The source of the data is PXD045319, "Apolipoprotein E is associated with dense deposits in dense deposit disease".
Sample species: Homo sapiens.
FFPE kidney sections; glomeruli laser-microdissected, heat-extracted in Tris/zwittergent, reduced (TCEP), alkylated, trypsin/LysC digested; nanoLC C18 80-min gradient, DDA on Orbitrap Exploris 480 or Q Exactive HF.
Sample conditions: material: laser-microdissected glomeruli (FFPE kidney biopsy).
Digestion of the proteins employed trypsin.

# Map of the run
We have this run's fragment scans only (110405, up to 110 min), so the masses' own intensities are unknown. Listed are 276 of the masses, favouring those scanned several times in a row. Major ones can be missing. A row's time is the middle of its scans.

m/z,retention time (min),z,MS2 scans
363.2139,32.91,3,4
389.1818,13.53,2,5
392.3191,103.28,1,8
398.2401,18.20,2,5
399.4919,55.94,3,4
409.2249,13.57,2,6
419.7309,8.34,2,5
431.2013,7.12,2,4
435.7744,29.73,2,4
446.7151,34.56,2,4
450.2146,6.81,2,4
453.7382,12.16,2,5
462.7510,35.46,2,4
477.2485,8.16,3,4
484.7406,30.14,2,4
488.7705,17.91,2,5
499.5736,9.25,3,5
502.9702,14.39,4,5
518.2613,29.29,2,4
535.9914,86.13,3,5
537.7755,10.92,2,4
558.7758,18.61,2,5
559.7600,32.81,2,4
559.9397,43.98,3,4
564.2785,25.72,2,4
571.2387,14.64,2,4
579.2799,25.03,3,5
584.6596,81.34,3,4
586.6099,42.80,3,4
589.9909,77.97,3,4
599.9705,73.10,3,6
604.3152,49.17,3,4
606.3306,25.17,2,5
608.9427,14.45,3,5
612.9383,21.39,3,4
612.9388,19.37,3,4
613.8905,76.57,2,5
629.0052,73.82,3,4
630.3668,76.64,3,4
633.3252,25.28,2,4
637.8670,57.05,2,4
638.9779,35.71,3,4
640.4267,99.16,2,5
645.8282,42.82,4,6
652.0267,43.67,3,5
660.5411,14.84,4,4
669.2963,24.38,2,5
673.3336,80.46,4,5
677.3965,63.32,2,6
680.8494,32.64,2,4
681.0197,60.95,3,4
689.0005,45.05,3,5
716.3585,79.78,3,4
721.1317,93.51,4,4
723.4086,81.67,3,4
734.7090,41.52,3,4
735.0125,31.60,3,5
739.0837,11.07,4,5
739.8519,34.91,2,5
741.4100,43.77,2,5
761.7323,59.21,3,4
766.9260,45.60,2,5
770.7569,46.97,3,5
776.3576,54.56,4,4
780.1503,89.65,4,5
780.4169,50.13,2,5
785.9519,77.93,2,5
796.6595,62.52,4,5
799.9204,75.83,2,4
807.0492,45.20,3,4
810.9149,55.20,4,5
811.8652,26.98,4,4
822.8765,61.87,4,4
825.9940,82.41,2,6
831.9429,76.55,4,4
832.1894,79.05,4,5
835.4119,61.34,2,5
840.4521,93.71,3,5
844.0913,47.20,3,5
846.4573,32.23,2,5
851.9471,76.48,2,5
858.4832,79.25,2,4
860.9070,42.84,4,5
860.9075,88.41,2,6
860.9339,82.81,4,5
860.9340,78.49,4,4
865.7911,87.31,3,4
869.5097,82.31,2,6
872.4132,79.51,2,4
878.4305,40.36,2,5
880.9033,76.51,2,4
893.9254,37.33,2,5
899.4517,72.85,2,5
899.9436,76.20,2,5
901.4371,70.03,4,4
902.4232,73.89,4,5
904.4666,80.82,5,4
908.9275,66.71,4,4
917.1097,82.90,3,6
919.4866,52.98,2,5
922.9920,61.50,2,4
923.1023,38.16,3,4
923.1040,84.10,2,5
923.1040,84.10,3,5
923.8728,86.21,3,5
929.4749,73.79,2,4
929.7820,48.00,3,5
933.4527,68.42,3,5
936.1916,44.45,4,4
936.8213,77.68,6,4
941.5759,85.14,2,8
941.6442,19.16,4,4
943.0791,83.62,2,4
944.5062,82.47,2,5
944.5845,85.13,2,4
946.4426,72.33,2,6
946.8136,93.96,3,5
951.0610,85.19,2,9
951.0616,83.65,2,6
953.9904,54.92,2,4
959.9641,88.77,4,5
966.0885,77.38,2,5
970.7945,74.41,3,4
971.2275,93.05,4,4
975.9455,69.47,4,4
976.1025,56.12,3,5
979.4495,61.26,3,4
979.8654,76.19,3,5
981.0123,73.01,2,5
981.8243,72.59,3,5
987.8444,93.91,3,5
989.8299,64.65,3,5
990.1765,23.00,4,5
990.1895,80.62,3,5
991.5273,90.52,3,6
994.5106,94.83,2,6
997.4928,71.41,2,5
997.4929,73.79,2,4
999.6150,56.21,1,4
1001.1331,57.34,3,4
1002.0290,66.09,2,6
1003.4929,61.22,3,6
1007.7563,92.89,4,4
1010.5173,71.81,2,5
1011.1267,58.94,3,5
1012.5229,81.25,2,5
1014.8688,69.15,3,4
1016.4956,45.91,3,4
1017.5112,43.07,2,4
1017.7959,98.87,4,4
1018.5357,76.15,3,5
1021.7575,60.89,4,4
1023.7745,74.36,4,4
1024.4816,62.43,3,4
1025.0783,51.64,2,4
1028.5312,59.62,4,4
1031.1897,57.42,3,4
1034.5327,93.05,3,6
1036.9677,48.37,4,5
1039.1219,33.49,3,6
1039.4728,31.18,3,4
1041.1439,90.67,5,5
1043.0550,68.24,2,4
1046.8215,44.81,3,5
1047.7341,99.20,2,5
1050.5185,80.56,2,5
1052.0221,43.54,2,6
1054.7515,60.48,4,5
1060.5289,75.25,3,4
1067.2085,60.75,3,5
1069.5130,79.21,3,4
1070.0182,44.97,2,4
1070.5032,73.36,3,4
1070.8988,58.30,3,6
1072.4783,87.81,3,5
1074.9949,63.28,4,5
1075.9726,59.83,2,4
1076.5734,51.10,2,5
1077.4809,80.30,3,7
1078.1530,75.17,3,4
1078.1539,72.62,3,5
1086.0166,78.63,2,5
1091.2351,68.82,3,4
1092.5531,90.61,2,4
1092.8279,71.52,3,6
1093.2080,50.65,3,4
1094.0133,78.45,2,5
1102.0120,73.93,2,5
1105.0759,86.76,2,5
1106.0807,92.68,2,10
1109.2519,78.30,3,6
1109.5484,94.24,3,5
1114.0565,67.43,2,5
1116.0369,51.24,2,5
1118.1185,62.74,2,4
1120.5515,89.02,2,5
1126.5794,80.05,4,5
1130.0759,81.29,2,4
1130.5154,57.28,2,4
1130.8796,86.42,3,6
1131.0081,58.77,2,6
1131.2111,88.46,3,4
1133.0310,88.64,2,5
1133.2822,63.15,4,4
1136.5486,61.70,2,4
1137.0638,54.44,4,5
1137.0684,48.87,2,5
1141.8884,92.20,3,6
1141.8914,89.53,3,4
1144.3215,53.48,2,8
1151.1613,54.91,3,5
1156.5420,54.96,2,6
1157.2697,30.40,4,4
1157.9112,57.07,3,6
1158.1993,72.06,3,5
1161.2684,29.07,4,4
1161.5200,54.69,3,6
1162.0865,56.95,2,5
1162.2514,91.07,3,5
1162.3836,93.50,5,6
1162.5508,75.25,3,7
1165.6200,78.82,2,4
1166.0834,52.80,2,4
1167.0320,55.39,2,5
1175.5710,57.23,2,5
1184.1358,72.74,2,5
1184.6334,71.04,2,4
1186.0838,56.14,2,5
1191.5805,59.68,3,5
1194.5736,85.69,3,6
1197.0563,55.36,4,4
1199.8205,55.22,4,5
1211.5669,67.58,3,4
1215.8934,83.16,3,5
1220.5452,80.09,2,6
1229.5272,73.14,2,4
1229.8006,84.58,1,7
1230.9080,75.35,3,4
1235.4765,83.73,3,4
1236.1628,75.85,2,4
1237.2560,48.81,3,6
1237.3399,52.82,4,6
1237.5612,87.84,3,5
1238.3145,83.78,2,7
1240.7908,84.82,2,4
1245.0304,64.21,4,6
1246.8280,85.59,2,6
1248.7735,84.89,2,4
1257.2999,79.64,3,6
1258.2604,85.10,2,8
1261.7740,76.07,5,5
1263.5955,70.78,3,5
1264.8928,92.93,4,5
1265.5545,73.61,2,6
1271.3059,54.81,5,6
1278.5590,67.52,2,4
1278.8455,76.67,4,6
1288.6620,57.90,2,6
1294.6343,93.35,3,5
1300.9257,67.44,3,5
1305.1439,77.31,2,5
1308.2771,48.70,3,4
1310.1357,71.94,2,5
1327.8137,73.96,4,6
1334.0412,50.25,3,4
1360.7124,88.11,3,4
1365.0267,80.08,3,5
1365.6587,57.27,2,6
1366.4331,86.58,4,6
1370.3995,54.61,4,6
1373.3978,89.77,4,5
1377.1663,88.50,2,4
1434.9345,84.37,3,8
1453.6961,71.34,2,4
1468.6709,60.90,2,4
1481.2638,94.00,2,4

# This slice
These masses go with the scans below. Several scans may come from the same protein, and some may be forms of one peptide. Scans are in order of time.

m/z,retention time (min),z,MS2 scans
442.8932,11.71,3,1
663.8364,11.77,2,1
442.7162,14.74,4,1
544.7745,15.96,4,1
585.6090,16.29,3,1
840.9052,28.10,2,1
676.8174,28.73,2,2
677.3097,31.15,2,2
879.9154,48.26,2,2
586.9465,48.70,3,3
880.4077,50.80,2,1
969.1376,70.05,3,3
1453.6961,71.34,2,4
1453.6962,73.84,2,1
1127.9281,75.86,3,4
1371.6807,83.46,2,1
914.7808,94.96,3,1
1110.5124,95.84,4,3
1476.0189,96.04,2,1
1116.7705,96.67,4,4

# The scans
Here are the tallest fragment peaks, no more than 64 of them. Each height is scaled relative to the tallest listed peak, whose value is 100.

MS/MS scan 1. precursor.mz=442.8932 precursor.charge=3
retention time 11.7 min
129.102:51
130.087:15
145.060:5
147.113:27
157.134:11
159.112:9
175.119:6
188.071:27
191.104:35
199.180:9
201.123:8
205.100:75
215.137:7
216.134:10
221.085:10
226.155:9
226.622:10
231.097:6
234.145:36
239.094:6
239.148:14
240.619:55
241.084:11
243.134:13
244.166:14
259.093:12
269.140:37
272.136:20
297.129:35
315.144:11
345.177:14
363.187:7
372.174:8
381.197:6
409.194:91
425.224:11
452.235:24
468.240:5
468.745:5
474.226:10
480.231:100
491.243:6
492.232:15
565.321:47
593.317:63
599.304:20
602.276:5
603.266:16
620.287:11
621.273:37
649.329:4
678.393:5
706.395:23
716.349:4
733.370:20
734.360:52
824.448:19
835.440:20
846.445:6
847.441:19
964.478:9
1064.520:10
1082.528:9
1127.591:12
ID: RDHALLEEQ(+0.98)SK (confidence 0.99)
From: Alpha-actinin-4 (ACTN4, O43707)
Explained peaks:
y1-18 129.102
y1-17 130.087
y1 147.113
b3^2 205.100
int. LE-28 215.137
y2-18 216.134
int. EE-28 231.097
y2 234.145
b4^2 240.619
int. EE-18 241.084
int. LE 243.134
int. EE 259.093
b2 272.136
y3-18 345.177
y3 363.187
int. LEE 372.174
a3 381.197
b3 409.194
a4 452.235
y4-18 474.226
b4 480.231
y4 492.232
a5 565.321
b5 593.317
y5-18 603.266
y5 621.273
b6 706.395
y6-18 716.349
y6 734.360
b7 835.440
y7 847.441
b8 964.478

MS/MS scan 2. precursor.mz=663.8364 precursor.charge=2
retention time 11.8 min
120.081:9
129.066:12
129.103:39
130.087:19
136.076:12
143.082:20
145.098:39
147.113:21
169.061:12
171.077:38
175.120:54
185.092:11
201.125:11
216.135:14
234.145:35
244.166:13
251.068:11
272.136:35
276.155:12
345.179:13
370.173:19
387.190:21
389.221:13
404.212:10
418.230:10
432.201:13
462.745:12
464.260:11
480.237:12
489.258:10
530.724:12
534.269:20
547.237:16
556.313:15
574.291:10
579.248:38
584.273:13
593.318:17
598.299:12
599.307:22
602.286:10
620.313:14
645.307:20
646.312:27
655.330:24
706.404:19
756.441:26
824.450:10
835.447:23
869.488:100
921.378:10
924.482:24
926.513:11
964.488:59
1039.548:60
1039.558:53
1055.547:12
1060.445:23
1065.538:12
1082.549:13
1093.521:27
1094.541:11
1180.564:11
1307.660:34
Same neutral mass as scan 1, in a different charge state and at about the same time. Recurring here: that scan's b2, b4, b5, b6, b7, b8, y1 and y2.
ID: RDHALLEEQ(+0.98)SK (confidence 0.99)
From: Alpha-actinin-4 (ACTN4, O43707)
Explained peaks:
y1-18 129.103
y1-17 130.087
y1 147.113
y2-18 216.135
y2 234.145
b2 272.136
y3-18 345.179
b7^2 418.230
b4 480.237
b5 593.318
p-17^2 655.330
b6 706.404
b7 835.447
b8 964.488
y9 1055.547
a9 1065.538
b9 1093.521
b10 1180.564

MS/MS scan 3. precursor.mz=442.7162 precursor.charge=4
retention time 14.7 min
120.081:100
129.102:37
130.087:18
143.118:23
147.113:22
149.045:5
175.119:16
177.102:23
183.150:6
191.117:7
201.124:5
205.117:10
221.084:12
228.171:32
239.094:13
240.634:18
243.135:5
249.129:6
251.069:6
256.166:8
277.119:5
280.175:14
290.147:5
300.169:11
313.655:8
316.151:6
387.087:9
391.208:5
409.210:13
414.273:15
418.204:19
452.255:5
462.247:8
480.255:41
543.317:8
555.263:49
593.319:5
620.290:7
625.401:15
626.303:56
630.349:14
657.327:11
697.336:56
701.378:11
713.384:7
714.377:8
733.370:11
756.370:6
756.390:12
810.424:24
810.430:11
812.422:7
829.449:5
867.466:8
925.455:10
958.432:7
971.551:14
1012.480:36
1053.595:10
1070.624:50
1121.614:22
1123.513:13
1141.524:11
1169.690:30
ID: K(+14.02)HEAFESDLAAHQDR (confidence 0.80) / KHE(+14.02)AFESDLAAHQDR (confidence 0.05)
From: Alpha-actinin-4 (ACTN4, O43707) (or a close relative)
Explained peaks (best match):
Imm-F 120.081
y1 175.119
b3^2 205.117
b4^2 240.634
int. LAA 256.166
int. FE 277.119
b2 280.175
y2 290.147
y5^2 313.655
int. SDL 316.151
b3-18 391.208
y3 418.204
b4-18 462.247
b4 480.255
y4 555.263
y5 626.303
y6 697.336
b6 756.370
y7 810.424
y8 925.455
b8 958.432
y9 1012.480
y10-18 1123.513
y10 1141.524

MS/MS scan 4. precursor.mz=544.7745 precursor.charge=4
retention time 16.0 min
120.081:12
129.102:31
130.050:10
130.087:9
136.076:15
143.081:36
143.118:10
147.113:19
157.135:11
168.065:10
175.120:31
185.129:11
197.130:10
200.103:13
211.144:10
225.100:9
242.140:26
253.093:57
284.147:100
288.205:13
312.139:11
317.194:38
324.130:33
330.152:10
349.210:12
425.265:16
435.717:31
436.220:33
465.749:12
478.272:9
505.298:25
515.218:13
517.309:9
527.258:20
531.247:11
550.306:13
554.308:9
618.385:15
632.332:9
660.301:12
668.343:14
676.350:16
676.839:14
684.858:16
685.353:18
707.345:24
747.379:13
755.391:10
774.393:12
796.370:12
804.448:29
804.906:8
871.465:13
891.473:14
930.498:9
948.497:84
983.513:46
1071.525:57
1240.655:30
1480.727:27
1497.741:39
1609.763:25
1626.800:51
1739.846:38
ID: DHALLEEQSK(+14.02)QQSNEHLR (confidence 0.80)
From: Alpha-actinin-4 (ACTN4, O43707), if the peptide is right
Explained peaks:
y1 175.120
a2 225.100
b2 253.093
y2 288.205
b3 324.130
y3 425.265
b5 550.306
y4 554.308
y5 668.343
y11-17^2 676.350
y11^2 684.858
y6 755.391
y13-18^2 804.906
y10 1240.655
y12-17 1480.727
y12 1497.741
y13-17 1609.763
y13 1626.800
y14 1739.846

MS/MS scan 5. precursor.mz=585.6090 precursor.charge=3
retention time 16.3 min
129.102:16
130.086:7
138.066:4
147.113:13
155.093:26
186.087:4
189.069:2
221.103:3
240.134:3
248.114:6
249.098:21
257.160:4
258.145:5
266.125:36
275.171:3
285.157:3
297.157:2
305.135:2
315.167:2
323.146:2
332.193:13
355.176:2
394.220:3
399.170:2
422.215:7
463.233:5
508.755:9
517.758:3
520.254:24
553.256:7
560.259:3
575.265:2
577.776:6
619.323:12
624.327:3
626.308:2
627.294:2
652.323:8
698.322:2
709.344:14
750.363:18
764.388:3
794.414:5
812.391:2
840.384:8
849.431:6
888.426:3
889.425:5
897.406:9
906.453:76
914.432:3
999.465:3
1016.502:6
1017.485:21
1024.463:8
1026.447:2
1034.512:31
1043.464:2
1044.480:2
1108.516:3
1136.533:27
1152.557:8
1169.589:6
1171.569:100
ID: none found

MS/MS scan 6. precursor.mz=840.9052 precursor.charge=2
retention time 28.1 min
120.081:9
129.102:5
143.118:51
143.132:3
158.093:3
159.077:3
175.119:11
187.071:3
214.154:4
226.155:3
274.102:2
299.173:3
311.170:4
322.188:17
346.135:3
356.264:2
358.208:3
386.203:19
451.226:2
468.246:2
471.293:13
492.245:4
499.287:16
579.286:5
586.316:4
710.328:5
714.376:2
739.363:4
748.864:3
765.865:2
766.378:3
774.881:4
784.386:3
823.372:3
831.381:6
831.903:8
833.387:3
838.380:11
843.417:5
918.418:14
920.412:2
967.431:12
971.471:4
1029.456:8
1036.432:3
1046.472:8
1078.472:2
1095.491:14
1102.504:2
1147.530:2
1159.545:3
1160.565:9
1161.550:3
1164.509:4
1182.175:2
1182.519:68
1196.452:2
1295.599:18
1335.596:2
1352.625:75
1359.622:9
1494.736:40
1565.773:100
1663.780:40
ID: DAK(+14.02)GISQEQMQEFR (confidence 0.90)
From: Alpha-actinin-4 (ACTN4, O43707)
Explained peaks:
Imm-F 120.081
y1-17 158.093
a2 159.077
y1 175.119
b2 187.071
int. AK(+14.02) 214.154
b3-18 311.170
y2 322.188
a4 358.208
b4 386.203
y3 451.226
a5 471.293
b5 499.287
y4 579.286
b6 586.316
y5 710.328
b7 714.376
y12-17^2 739.363
y13-17^2 774.881
p-18^2 831.903
y6 838.380
b8 843.417
y7 967.431
b9 971.471
y8-17 1078.472
y8 1095.491
b10 1102.504
y9-18 1164.509
y9 1182.519
y10 1295.599
y11-17 1335.596
y11 1352.625
b12 1359.622
y12 1494.736
y13 1565.773

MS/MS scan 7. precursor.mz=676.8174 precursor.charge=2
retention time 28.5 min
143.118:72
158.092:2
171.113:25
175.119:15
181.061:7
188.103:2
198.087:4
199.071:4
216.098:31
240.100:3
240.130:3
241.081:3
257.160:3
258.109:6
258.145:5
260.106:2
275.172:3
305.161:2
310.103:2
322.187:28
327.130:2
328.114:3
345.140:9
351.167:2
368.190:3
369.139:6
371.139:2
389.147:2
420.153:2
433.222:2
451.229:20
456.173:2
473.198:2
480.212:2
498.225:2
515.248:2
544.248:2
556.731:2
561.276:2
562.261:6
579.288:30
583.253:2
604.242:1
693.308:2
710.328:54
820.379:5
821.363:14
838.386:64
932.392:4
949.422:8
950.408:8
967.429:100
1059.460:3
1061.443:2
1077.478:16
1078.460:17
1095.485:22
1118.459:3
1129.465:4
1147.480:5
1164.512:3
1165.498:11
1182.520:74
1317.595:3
Relative to scan 6, this peptide measures about 328.18 Da lighter. The peaks in common include scan 6's y2, y3, y4, y5, y6, y7, y8 and y9. Moved by the same mass: that scan's b5 to 171.113 (b2 here), b6 to 258.145 (b3 here), b8 to 515.248 (b5 here).
ID: GISQEQMQEFR (confidence 0.99)
From: Alpha-actinin-4 (ACTN4, O43707)
Explained peaks:
a2 143.118
y1-17 158.092
b2 171.113
y1 175.119
int. SQ-28 188.103
int. SQ-18 198.087
int. SQ 216.098
int. QE 258.109
b3 258.145
int. QM 260.106
y2-17 305.161
y2 322.187
int. SQE-18 327.130
int. SQE 345.140
b4-18 368.190
int. EQM-18 371.139
int. EQM 389.147
y3-18 433.222
y3 451.229
int. SQEQ 473.198
b5 515.248
y4-18 561.276
y4-17 562.261
y4 579.288
y9-17^2 583.253
y5-17 693.308
y5 710.328
y6-18 820.379
y6-17 821.363
y6 838.386
y7-18 949.422
y7-17 950.408
y7 967.429
y8-18 1077.478
y8-17 1078.460
y8 1095.485
y9-18 1164.512
y9-17 1165.498
y9 1182.520

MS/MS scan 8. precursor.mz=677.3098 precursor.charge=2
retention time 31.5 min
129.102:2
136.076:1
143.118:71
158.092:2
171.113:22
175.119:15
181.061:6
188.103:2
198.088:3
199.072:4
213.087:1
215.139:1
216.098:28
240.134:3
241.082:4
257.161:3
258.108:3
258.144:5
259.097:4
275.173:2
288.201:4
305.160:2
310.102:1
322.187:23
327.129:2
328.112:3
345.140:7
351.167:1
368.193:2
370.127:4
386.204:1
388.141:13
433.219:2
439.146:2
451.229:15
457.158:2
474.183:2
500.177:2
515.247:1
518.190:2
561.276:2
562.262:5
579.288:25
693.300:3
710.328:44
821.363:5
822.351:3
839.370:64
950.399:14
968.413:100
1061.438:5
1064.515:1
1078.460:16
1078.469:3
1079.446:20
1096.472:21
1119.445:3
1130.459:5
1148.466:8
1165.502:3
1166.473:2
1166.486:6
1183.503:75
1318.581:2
Relative to scan 7, the neutral mass is about 0.98 Da heavier. Recurring here: that scan's b2, b3, b5, y1, y2, y3, y4 and y5. Moved by the same mass: that scan's y6 to 839.370, y7 to 968.413, y8 to 1096.472, y9 to 1183.503.
ID: GISQEQ(+0.98)MQEFR (confidence 0.99)
From: Alpha-actinin-4 (ACTN4, O43707)
Explained peaks:
a2 143.118
y1-17 158.092
b2 171.113
y1 175.119
int. SQ-28 188.103
int. SQ-18 198.088
int. SQ 216.098
b3-18 240.134
int. QE 258.108
b3 258.144
y2-17 305.160
y2 322.187
int. SQE-18 327.129
int. SQE 345.140
b4-18 368.193
b4 386.204
y3-18 433.219
y3 451.229
int. SQEQ(+0.98) 474.183
b5 515.247
int. QEQ(+0.98)M 518.190
y4-18 561.276
y4-17 562.262
y4 579.288
y5-17 693.300
y5 710.328
y6-18 821.363
y6-17 822.351
y6 839.370
y7-18 950.399
y7 968.413
y8-18 1078.460
y8-17 1079.446
y8 1096.472
y9-18 1165.502
y9-17 1166.473
y9 1183.503

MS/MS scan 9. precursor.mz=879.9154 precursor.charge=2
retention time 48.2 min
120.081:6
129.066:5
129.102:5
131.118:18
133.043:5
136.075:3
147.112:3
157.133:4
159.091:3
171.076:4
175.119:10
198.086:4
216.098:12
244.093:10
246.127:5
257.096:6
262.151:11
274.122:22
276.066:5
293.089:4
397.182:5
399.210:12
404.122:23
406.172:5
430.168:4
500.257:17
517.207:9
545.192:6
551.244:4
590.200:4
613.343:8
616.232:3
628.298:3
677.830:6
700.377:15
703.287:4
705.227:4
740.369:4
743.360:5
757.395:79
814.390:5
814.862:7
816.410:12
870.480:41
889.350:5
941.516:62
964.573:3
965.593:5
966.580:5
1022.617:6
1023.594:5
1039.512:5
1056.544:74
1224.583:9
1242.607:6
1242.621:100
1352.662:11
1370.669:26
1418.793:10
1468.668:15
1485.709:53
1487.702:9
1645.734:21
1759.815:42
ID: IC(+57.02)DQWDALGSLTHSR (confidence 0.99)
From: Alpha-actinin-4 (ACTN4, O43707)
Explained peaks:
Imm-C(cam) 133.043
Imm-W 159.091
y1 175.119
int. DQ-28 216.098
int. DQ 244.093
a2 246.127
y2 262.151
b2 274.122
int. C(+57.02)D 276.066
y3 399.210
int. C(+57.02)DQ 404.122
y4 500.257
b4 517.207
int. C(+57.02)DQW 590.200
y5 613.343
y6 700.377
b5 703.287
y7-17 740.369
y13^2 743.360
y7 757.395
y14-17^2 814.862
y8 870.480
b7 889.350
y9 941.516
y10-17 1039.512
y10 1056.544
y11 1242.621
y12-18 1352.662
y12 1370.669
y13 1485.709
y14 1645.734

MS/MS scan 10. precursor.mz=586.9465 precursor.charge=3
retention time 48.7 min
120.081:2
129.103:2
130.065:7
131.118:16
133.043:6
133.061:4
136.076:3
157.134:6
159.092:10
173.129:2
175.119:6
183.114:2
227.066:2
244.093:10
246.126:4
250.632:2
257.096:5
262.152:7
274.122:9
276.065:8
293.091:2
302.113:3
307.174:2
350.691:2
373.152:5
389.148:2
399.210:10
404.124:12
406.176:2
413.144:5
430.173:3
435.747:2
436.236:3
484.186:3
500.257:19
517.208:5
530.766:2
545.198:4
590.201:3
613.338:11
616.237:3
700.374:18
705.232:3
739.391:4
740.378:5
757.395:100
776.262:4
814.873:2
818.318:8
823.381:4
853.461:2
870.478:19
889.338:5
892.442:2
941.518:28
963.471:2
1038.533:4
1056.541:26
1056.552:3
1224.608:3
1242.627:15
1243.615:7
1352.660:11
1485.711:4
Same neutral mass as scan 9, in a different charge state and at about the same time. The peaks in common include scan 9's y5, y6, y7, y8, y9, y10, y11 and y13.
ID: IC(+57.02)DQWDALGSLTHSR (confidence 0.99)
From: Alpha-actinin-4 (ACTN4, O43707)
Explained peaks:
Imm-C(cam) 133.043
Imm-W 159.092
y1 175.119
int. DQ 244.093
a2 246.126
y4^2 250.632
y2 262.152
b2 274.122
int. C(+57.02)D 276.065
int. WD 302.113
y5^2 307.174
y6^2 350.691
int. WDA 373.152
b3 389.148
y3 399.210
int. C(+57.02)DQ 404.124
int. DQW 430.173
y8^2 435.747
y4 500.257
b4 517.208
int. DQWD 545.198
int. C(+57.02)DQW 590.201
y5 613.338
y6 700.374
y7-18 739.391
y7-17 740.378
y7 757.395
b6 818.318
y14^2 823.381
y8-17 853.461
y8 870.478
y9 941.518
y10-18 1038.533
y10 1056.541
y11-18 1224.608
y11 1242.627
y12-18 1352.660
y13 1485.711

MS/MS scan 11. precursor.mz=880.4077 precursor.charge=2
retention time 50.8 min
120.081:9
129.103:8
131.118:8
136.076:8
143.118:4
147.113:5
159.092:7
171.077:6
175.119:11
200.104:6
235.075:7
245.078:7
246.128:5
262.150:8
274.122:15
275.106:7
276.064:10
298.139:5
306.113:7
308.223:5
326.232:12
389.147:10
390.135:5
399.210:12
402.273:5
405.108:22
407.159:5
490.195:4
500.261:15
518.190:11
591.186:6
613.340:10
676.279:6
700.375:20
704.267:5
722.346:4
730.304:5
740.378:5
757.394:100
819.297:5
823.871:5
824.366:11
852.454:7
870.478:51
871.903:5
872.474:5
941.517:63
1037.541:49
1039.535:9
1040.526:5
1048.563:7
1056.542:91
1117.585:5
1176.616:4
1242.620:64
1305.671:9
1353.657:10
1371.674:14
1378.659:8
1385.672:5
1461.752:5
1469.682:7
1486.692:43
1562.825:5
Against scan 10, this peptide measures about 0.98 Da heavier. Shared peaks include that scan's y4, y5, y6, y7, y8, y9, y10 and y11. Shifted by that mass, divided by the ion's charge: that scan's b4 to 518.190, b6 to 819.297, y13 to 1486.692, y14^2 to 823.871.
ID: IC(+57.02)DQ(+0.98)WDALGSLTHSR (confidence 0.99)
From: Alpha-actinin-4 (ACTN4, O43707)
Explained peaks:
Imm-W 159.092
y1 175.119
int. DQ(+0.98) 245.078
a2 246.128
y2 262.150
b2 274.122
int. C(+57.02)D 276.064
b3 389.147
y3 399.210
int. C(+57.02)DQ(+0.98) 405.108
a4 490.195
y4 500.261
b4 518.190
int. C(+57.02)DQ(+0.98)W 591.186
y5 613.340
a5 676.279
y6 700.375
b5 704.267
y7 757.394
b6 819.297
y14^2 823.871
y8 870.478
y9 941.517
y10 1056.542
y11 1242.620
y12-18 1353.657
y12 1371.674
y13 1486.692

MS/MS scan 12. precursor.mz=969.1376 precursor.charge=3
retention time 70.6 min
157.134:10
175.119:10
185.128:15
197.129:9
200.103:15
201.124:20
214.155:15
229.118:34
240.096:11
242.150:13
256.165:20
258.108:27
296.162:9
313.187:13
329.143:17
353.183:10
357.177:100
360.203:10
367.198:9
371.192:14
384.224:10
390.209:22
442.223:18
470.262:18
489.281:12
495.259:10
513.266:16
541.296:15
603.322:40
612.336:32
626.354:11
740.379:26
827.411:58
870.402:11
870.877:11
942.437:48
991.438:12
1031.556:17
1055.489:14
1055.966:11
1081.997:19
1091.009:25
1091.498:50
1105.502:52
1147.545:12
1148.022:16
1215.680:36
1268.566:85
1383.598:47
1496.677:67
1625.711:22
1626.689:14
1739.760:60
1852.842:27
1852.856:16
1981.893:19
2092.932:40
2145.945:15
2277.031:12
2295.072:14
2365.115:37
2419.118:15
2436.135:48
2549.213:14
ID: VEQIAAIAQELNELDYYDSHNVNTR (confidence 0.99)
From: Alpha-actinin-4 (ACTN4, O43707)
Explained peaks:
int. IA-28 157.134
y1 175.119
int. IA 185.128
int. AQ 200.103
a2 201.124
int. QI-28 214.155
b2 229.118
int. EQ-18 240.096
int. QI 242.150
int. IAA 256.165
int. EQ 258.108
int. QIA 313.187
int. AQE 329.143
int. EQI-18 353.183
b3 357.177
int. EQI 371.192
int. QIAA 384.224
y3 390.209
b4 470.262
y4 489.281
b5 541.296
y5 603.322
b6 612.336
y6 740.379
y7 827.411
y8 942.437
y16^2 991.438
y17^2 1055.489
y18-18^2 1081.997
y18^2 1091.009
y9 1105.502
y19^2 1147.545
y10 1268.566
y11 1383.598
y12 1496.677
y13 1625.711
y14 1739.760
y15 1852.842
y16 1981.893
y17-17 2092.932
y19-17 2277.031
y20 2365.115
y21-17 2419.118
y21 2436.135
y22 2549.213

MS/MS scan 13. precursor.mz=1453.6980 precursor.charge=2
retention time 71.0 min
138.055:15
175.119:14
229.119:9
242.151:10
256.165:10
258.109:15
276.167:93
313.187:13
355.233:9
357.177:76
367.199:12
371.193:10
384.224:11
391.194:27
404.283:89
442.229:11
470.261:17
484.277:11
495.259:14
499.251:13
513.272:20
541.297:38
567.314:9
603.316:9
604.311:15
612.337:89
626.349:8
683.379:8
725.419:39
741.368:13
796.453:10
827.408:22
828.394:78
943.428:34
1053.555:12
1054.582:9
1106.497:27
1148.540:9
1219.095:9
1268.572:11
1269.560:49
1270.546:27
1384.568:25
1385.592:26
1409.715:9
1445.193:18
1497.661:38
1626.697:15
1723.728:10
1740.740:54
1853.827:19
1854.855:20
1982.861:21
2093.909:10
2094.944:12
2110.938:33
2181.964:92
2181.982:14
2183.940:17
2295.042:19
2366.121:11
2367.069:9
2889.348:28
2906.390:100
Against scan 12, the neutral mass is about 0.99 Da heavier. Recurring here: that scan's b2, b3, b4, b5, b6 and y1. Shifted by that mass: scan 12's y3 to 391.194, y5 to 604.311, y6 to 741.368, y7 to 828.394, y8 to 943.428.
ID: VEQIAAIAQELNELDYYDSHNVN(+0.98)TR (confidence 0.99)
From: Alpha-actinin-4 (ACTN4, O43707)
Explained peaks:
y1 175.119
b2 229.119
int. QI 242.151
int. IAA 256.165
int. EQ 258.109
y2 276.167
int. QIA 313.187
b3 357.177
int. EQI 371.193
int. QIAA 384.224
y3 391.194
int. EQIA 442.229
b4 470.261
b5 541.297
y5 604.311
b6 612.337
b7 725.419
y6 741.368
b8 796.453
y7 828.394
y8 943.428
b10 1053.555
y9 1106.497
y10 1269.560
y11 1384.568
b13 1409.715
p-17^2 1445.193
y12 1497.661
y13 1626.697
y14-17 1723.728
y14 1740.740
y15 1853.827
y16 1982.861
y17-17 2093.909
y17 2110.938
y18 2181.964
y19 2295.042
y20 2366.121
p 2906.390

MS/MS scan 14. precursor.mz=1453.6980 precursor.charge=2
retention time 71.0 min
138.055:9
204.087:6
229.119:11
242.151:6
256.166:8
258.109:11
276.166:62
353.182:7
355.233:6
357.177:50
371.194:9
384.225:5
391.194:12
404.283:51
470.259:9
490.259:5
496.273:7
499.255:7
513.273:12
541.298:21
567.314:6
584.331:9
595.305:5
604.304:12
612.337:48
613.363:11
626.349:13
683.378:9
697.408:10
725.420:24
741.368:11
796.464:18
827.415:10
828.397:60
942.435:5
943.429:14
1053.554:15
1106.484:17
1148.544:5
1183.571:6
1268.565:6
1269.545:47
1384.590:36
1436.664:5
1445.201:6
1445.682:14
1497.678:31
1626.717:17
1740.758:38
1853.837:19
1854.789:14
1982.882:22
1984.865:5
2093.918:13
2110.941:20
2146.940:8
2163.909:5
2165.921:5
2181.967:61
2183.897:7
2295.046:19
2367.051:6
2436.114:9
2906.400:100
Same precursor as scan 13 and at about the same time. Recurring here: scan 13's y12, y13, y14, y15, y16, y17, y18 and y19.
ID: VEQIAAIAQELNELDYYDSHNVN(+0.98)TR (confidence 0.99)
From: Alpha-actinin-4 (ACTN4, O43707)
Explained peaks:
b2 229.119
int. QI 242.151
int. IAA 256.166
int. EQ 258.109
y2 276.166
int. EQI-18 353.182
b3 357.177
int. EQI 371.194
int. QIAA 384.225
y3 391.194
b4 470.259
y4 490.259
b5 541.298
b6-17 595.305
y5 604.304
b6 612.337
b7 725.420
y6 741.368
b8 796.464
y7 828.397
y8 943.429
b10 1053.554
y9 1106.484
y20^2 1183.571
y10 1269.545
y11 1384.590
p-17^2 1445.201
y12 1497.678
y13 1626.717
y14 1740.758
y15 1853.837
y16 1982.882
y17-17 2093.918
y17 2110.941
y18 2181.967
y19 2295.046
p 2906.400

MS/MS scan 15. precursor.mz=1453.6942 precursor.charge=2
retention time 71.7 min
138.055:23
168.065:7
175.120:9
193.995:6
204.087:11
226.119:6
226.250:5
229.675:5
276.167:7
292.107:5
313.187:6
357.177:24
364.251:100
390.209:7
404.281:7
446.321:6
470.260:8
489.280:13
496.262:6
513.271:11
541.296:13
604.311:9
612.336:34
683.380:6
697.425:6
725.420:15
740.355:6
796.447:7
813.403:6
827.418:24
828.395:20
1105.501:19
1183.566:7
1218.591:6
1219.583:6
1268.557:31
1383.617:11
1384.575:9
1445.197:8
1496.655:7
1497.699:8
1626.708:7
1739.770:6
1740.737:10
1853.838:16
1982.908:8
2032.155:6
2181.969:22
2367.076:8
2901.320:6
ID: VEQIAAIAQELNELDYYDSHN(+0.98)VNTR (confidence 0.20) / VEQIAAIAQELN(+0.98)ELDYYDSHNVNTR (confidence 0.20)
From: Alpha-actinin-4 (ACTN4, O43707), if the peptide is right
Explained peaks (best match):
y1 175.120
y2 276.167
int. QIA 313.187
b3 357.177
y3 390.209
b4 470.260
y4 489.280
b5 541.296
y5 604.311
b6 612.336
a7 697.425
b7 725.420
b8 796.447
y7 828.395
y20^2 1183.566
y11 1384.575
p-17^2 1445.197
y13 1626.708
y14 1740.737
y15 1853.838
y18 2181.969

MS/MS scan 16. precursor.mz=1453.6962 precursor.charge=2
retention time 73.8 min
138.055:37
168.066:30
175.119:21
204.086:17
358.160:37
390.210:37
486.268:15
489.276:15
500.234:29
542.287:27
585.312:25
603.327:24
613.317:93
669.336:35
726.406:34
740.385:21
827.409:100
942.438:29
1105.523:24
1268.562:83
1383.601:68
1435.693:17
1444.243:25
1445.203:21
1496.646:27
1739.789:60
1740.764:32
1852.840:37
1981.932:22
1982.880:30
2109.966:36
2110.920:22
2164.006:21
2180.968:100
Against scan 12, the neutral mass is about 0.99 Da heavier. Shared peaks include scan 12's y6, y7, y8, y9, y10, y11, y14 and y15. Moved by the same mass: scan 12's b3 to 358.160, b5 to 542.287, b6 to 613.317.
ID: VEQ(+0.98)IAAIAQELNELDYYDSHNVNTR (confidence 0.95)
From: Alpha-actinin-4 (ACTN4, O43707)
Explained peaks:
y1 175.119
b3 358.160
y3 390.210
y4 489.276
b5 542.287
y5-18 585.312
y5 603.327
b6 613.317
b7 726.406
y6 740.385
y7 827.409
y8 942.438
y9 1105.523
y10 1268.562
y11 1383.601
p-17^2 1445.203
y14 1739.789
y15 1852.840
y17 2109.966
y18 2180.968

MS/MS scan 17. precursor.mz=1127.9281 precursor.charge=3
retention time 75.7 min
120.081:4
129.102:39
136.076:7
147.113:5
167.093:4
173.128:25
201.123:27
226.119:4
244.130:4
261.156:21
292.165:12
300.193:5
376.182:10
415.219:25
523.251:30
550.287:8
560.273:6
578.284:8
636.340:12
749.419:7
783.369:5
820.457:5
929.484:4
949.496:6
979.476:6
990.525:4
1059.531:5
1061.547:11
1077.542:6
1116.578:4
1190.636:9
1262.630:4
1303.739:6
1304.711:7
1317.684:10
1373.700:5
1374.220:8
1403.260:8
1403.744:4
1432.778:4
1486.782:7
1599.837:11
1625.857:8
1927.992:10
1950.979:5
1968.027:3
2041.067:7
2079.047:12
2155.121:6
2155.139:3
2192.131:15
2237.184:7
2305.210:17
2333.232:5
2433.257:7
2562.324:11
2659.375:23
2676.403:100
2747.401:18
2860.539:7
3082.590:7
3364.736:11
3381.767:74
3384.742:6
ID: SIVDYKPNLDLLEQQH(+57.02)QLIQEALIFDNK (confidence 0.85)
From: Alpha-actinin-4 (ACTN4, O43707)
Explained peaks:
Imm-F 120.081
y1-18 129.102
Imm-Y 136.076
y1 147.113
a2 173.128
b2 201.123
y2-17 244.130
y2 261.156
int. YK 292.165
b3 300.193
y3 376.182
b4 415.219
y4 523.251
a5 550.287
b5-18 560.273
b5 578.284
y5 636.340
y6 749.419
y7 820.457
y8 949.496
y9-18 1059.531
y9 1077.542
y10 1190.636
y11 1303.739
b23^2 1373.700
y13 1625.857
b16 1950.979
b17 2079.047
b18 2192.131
y18 2237.184
b19 2305.210
b20 2433.257
b21 2562.324
y22-17 2659.375
y22 2676.403
y25 3082.590
p 3381.767

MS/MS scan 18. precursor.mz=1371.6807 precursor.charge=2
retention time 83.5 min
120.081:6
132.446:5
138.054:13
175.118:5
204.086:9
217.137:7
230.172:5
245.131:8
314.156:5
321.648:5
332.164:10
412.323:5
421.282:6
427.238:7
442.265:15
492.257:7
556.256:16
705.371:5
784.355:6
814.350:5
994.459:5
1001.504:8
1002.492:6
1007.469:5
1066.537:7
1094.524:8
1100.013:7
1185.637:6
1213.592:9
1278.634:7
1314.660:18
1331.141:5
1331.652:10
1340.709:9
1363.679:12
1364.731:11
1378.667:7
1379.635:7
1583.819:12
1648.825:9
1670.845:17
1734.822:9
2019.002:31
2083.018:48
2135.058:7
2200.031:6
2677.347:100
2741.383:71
ID: IMSLVDPNHSGLVTFQAFIDFM(+15.99)SR selected as M+1 (confidence 0.90)
From: Alpha-actinin-4 (ACTN4, O43707)
Explained peaks:
Imm-F 120.081
y1 175.118
a2 217.137
b2 245.131
b3-18 314.156
b3 332.164
b4-18 427.238
y4-64 492.257
y4 556.256
y6 784.355
a10 1066.537
b10 1094.524
y10-64 1213.592
b13 1363.679
y11 1378.667
y14-64 1583.819
y15-64 1670.845
y15 1734.822
y18-64 2019.002
y18 2083.018

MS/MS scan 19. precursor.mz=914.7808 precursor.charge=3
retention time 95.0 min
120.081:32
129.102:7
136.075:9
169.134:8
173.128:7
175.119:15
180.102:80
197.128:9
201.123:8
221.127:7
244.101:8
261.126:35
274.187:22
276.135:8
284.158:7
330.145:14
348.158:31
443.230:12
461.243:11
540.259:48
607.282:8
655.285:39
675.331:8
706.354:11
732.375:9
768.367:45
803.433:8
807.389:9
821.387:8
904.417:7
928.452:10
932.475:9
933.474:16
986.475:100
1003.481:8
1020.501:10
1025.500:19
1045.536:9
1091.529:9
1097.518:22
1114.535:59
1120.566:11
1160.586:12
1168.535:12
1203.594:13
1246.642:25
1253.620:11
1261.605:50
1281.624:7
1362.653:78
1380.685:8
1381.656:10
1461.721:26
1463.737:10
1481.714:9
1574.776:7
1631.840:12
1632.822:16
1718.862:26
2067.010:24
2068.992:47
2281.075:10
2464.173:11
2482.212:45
ID: IM(+15.99)SLVDPN(+0.98)HSGLVTFQAFIDFMSR (confidence 0.65)
From: Alpha-actinin-4 (ACTN4, O43707), if the peptide is right
Explained peaks:
Imm-F 120.081
int. SL-28 173.128
y1 175.119
b2-64 197.128
int. SL 201.123
b2 261.126
int. FQ 276.135
b3-64 284.158
b3-18 330.145
b3 348.158
b4-18 443.230
b4 461.243
y4 540.259
int. PN(+0.98)HSGL 607.282
y5 655.285
b6 675.331
b14-18^2 732.375
y6 768.367
y16^2 928.452
y8 986.475
y18-18^2 1025.500
y9-17 1097.518
y9 1114.535
b11 1168.535
a12 1253.620
y10 1261.605
b12 1281.624
y11 1362.653
b13 1380.685
y12 1461.721
b14-18 1463.737
b14 1481.714
y14 1631.840
y15 1718.862
b22-17 2464.173
y22 2482.212

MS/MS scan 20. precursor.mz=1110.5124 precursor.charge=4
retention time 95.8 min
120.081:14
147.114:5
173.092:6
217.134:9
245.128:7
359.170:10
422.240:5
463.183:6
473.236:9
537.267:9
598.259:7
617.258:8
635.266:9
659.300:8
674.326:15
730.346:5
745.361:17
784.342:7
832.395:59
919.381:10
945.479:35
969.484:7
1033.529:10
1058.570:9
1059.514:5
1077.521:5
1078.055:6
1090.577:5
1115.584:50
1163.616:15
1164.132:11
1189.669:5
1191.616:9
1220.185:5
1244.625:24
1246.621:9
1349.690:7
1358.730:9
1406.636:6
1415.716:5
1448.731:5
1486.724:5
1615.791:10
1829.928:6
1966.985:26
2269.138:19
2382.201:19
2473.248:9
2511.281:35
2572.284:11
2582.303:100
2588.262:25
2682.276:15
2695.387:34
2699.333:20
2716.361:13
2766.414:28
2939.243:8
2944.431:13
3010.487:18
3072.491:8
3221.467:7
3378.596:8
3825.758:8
ID: AAPFNNWMESAM(+15.99)EDLQDM(+15.99)FIVHTIEEIEGLISAHDQFK (confidence 0.40) / AAPFNNWM(+15.99)ESAMEDLQDM(+15.99)FIVHTIEEIEGLISAHDQFK (confidence 0.30) / AAPFNNWM(+15.99)ESAM(+15.99)EDLQDMFIVHTIEEIEGLISAHDQFK (confidence 0.25)
From: Alpha-actinin-4 (ACTN4, O43707)
Explained peaks (best match):
Imm-F 120.081
y1 147.114
int. PF-28 217.134
int. PF 245.128
int. PFN 359.170
y3 422.240
y8^2 473.236
y4 537.267
b6-17 598.259
y5 674.326
y6 745.361
b7-17 784.342
y7 832.395
y8 945.479
y18^2 1033.529
y9 1058.570
y10 1115.584
y20^2 1163.616
y11 1244.625
y14 1615.791
y16 1829.928
y17 1966.985
y21 2473.248
y22 2588.262
y23-17 2699.333
y23 2716.361
y25 2944.431
y29 3378.596

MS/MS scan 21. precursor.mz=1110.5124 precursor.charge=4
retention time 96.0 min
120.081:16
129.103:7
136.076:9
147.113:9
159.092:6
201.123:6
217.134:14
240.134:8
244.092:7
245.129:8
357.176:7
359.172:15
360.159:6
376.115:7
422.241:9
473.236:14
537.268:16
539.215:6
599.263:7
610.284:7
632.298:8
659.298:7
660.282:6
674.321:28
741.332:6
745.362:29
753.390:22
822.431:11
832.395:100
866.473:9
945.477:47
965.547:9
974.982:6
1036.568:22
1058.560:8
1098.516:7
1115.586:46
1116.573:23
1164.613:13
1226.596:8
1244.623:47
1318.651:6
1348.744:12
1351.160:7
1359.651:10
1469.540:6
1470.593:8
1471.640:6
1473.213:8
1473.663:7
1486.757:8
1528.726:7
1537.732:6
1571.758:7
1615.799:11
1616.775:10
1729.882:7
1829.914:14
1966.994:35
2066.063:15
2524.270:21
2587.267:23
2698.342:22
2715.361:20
ID: AAPFNNWM(+15.99)ESAMEDLQDM(+15.99)FIVHTIEEIEGLISAHDQFK (confidence 0.30) / AAPFNNWM(+15.99)ESAM(+15.99)EDLQDMFIVHTIEEIEGLISAHDQFK (confidence 0.30) / AAPFNNWMESAM(+15.99)EDLQDM(+15.99)FIVHTIEEIEGLISAHDQFK (confidence 0.25)
From: Alpha-actinin-4 (ACTN4, O43707)
Explained peaks (best match):
Imm-F 120.081
y1-18 129.103
y1 147.113
Imm-W 159.092
int. IS 201.123
int. PF-28 217.134
b3 240.134
int. QD 244.092
int. PF 245.129
int. DLQ 357.176
int. PFN 359.172
int. MED 376.115
y3 422.241
y8^2 473.236
y4 537.268
y5 674.321
y6 745.362
y7 832.395
y8 945.477
y17-18^2 974.982
y9 1058.560
y10 1115.586
y11-18 1226.596
y11 1244.623
y13 1486.757
y26-17^2 1528.726
y14 1615.799
y16 1829.914
y17 1966.994
y18 2066.063
y22-64 2524.270
y23-18 2698.342

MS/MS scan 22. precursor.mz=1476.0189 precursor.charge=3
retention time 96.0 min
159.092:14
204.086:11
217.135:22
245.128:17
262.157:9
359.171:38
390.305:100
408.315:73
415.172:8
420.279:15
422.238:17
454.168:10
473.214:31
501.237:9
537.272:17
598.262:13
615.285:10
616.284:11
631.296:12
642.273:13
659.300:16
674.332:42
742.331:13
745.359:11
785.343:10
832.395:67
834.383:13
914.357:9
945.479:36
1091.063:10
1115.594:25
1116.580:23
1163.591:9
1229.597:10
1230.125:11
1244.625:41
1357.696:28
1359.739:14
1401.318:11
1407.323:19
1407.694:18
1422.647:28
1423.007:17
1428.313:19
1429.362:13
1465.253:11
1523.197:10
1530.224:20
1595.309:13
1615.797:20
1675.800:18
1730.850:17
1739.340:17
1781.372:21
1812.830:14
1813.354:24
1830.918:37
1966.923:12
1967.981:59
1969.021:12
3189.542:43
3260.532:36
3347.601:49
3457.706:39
ID: AAPFNNWM(+15.99)ESAMEDLQDMFIVHTIEEIEGLISAHDQFK selected as M+3 (confidence 0.35) / AAPFNNWMESAM(+15.99)EDLQDMFIVHTIEEIEGLISAHDQFK selected as M+3 (confidence 0.30) / AAPFNNWM(+15.99)ESAMEDLQ(+0.98)DMFIVHTIEEIEGLISAHDQFK selected as M+2 (confidence 0.10) / AAPFNNWMESAMEDLQDM(+15.99)FIVHTIEEIEGLISAHDQFK selected as M+3 (confidence 0.10)
From: Alpha-actinin-4 (ACTN4, O43707)
Explained peaks (best match):
Imm-W 159.092
int. PFN 359.171
int. NNW 415.172
y3 422.238
int. PFNN 473.214
b5 501.237
y4 537.272
b6-17 598.262
b6 615.285
b6 M+1 616.284
y5 674.332
y6 745.359
y7 832.395
y8 945.479
y10 1115.594
y20^2 1163.591
y11 1244.625
y12 1357.696
y14 1615.797

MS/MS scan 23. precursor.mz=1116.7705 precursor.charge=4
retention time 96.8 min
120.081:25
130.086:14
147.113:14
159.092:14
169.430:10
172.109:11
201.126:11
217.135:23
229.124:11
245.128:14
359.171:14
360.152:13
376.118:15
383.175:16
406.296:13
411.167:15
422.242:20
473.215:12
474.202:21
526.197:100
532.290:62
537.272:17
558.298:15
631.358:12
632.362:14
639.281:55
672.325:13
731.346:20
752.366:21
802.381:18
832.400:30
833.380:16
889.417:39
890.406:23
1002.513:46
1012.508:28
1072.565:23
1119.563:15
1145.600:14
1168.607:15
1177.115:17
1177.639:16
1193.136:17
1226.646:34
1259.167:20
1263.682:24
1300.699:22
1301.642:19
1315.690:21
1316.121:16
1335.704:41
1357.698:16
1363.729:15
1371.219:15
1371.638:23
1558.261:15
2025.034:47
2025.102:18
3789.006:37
ID: AAPFNNWMESAMEDLQDMFIVHTIEEIEGLISAH(+57.02)DQFK (confidence 0.40)
From: Alpha-actinin-4 (ACTN4, O43707), if the peptide is right
Explained peaks:
Imm-F 120.081
y1-17 130.086
y1 147.113
Imm-W 159.092
int. PFN 359.171
int. MED 376.118
y3 422.242
int. PFNN 473.215
y4 537.272
y9^2 558.298
y5 731.346
y6 802.381
y7 889.417
y8 1002.513
y17^2 1012.508
y11 1301.642

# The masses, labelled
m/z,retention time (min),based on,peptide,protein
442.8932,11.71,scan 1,RDHALLEEQ(+0.98)SK,ACTN4
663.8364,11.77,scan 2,RDHALLEEQ(+0.98)SK,ACTN4
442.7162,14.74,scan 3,K(+14.02)HEAFESDLAAHQDR (site uncertain),ACTN4 (or a close relative)
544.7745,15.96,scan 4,DHALLEEQSK(+14.02)QQSNEHLR (uncertain),"ACTN4, if the peptide is right"
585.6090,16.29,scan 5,unknown,-
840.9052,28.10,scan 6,DAK(+14.02)GISQEQMQEFR,ACTN4
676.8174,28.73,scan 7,GISQEQMQEFR,ACTN4
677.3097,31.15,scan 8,GISQEQ(+0.98)MQEFR,ACTN4
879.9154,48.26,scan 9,IC(+57.02)DQWDALGSLTHSR,ACTN4
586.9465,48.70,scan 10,IC(+57.02)DQWDALGSLTHSR,ACTN4
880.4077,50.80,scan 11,IC(+57.02)DQ(+0.98)WDALGSLTHSR,ACTN4
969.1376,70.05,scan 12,VEQIAAIAQELNELDYYDSHNVNTR,ACTN4
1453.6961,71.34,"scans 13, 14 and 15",VEQIAAIAQELNELDYYDSHNVN(+0.98)TR,ACTN4
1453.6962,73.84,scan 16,VEQ(+0.98)IAAIAQELNELDYYDSHNVNTR,ACTN4
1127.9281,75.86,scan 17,SIVDYKPNLDLLEQQH(+57.02)QLIQEALIFDNK,ACTN4
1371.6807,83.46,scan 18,IMSLVDPNHSGLVTFQAFIDFM(+15.99)SR selected as M+1,ACTN4
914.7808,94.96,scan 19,IM(+15.99)SLVDPN(+0.98)HSGLVTFQAFIDFMSR (uncertain),"ACTN4, if the peptide is right"
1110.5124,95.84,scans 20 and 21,AAPFNNWMESAM(+15.99)EDLQDM(+15.99)FIVHTIEEIEGLISAHDQFK (site uncertain),ACTN4
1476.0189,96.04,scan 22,AAPFNNWM(+15.99)ESAMEDLQDMFIVHTIEEIEGLISAHDQFK selected as M+3 (modification uncertain),ACTN4
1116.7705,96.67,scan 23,AAPFNNWMESAMEDLQDMFIVHTIEEIEGLISAH(+57.02)DQFK (only a guess),"ACTN4, if the peptide is right"

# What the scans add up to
- Scans 1, 2, 3, 6, 7, 8, 9, 10, 11, 12, 13, 14, 16, 17, 18, 20, 21 and 22: 9 peptides of Alpha-actinin-4 (ACTN4, O43707). These scans cover residues 455-494, 498-512, 537-574, 633-643, 696-723, 758-771 and 814-837 of its 911 residues. 1 of the peptides could also come from a close relative. Scans 4, 15, 19 and 23 may belong here too.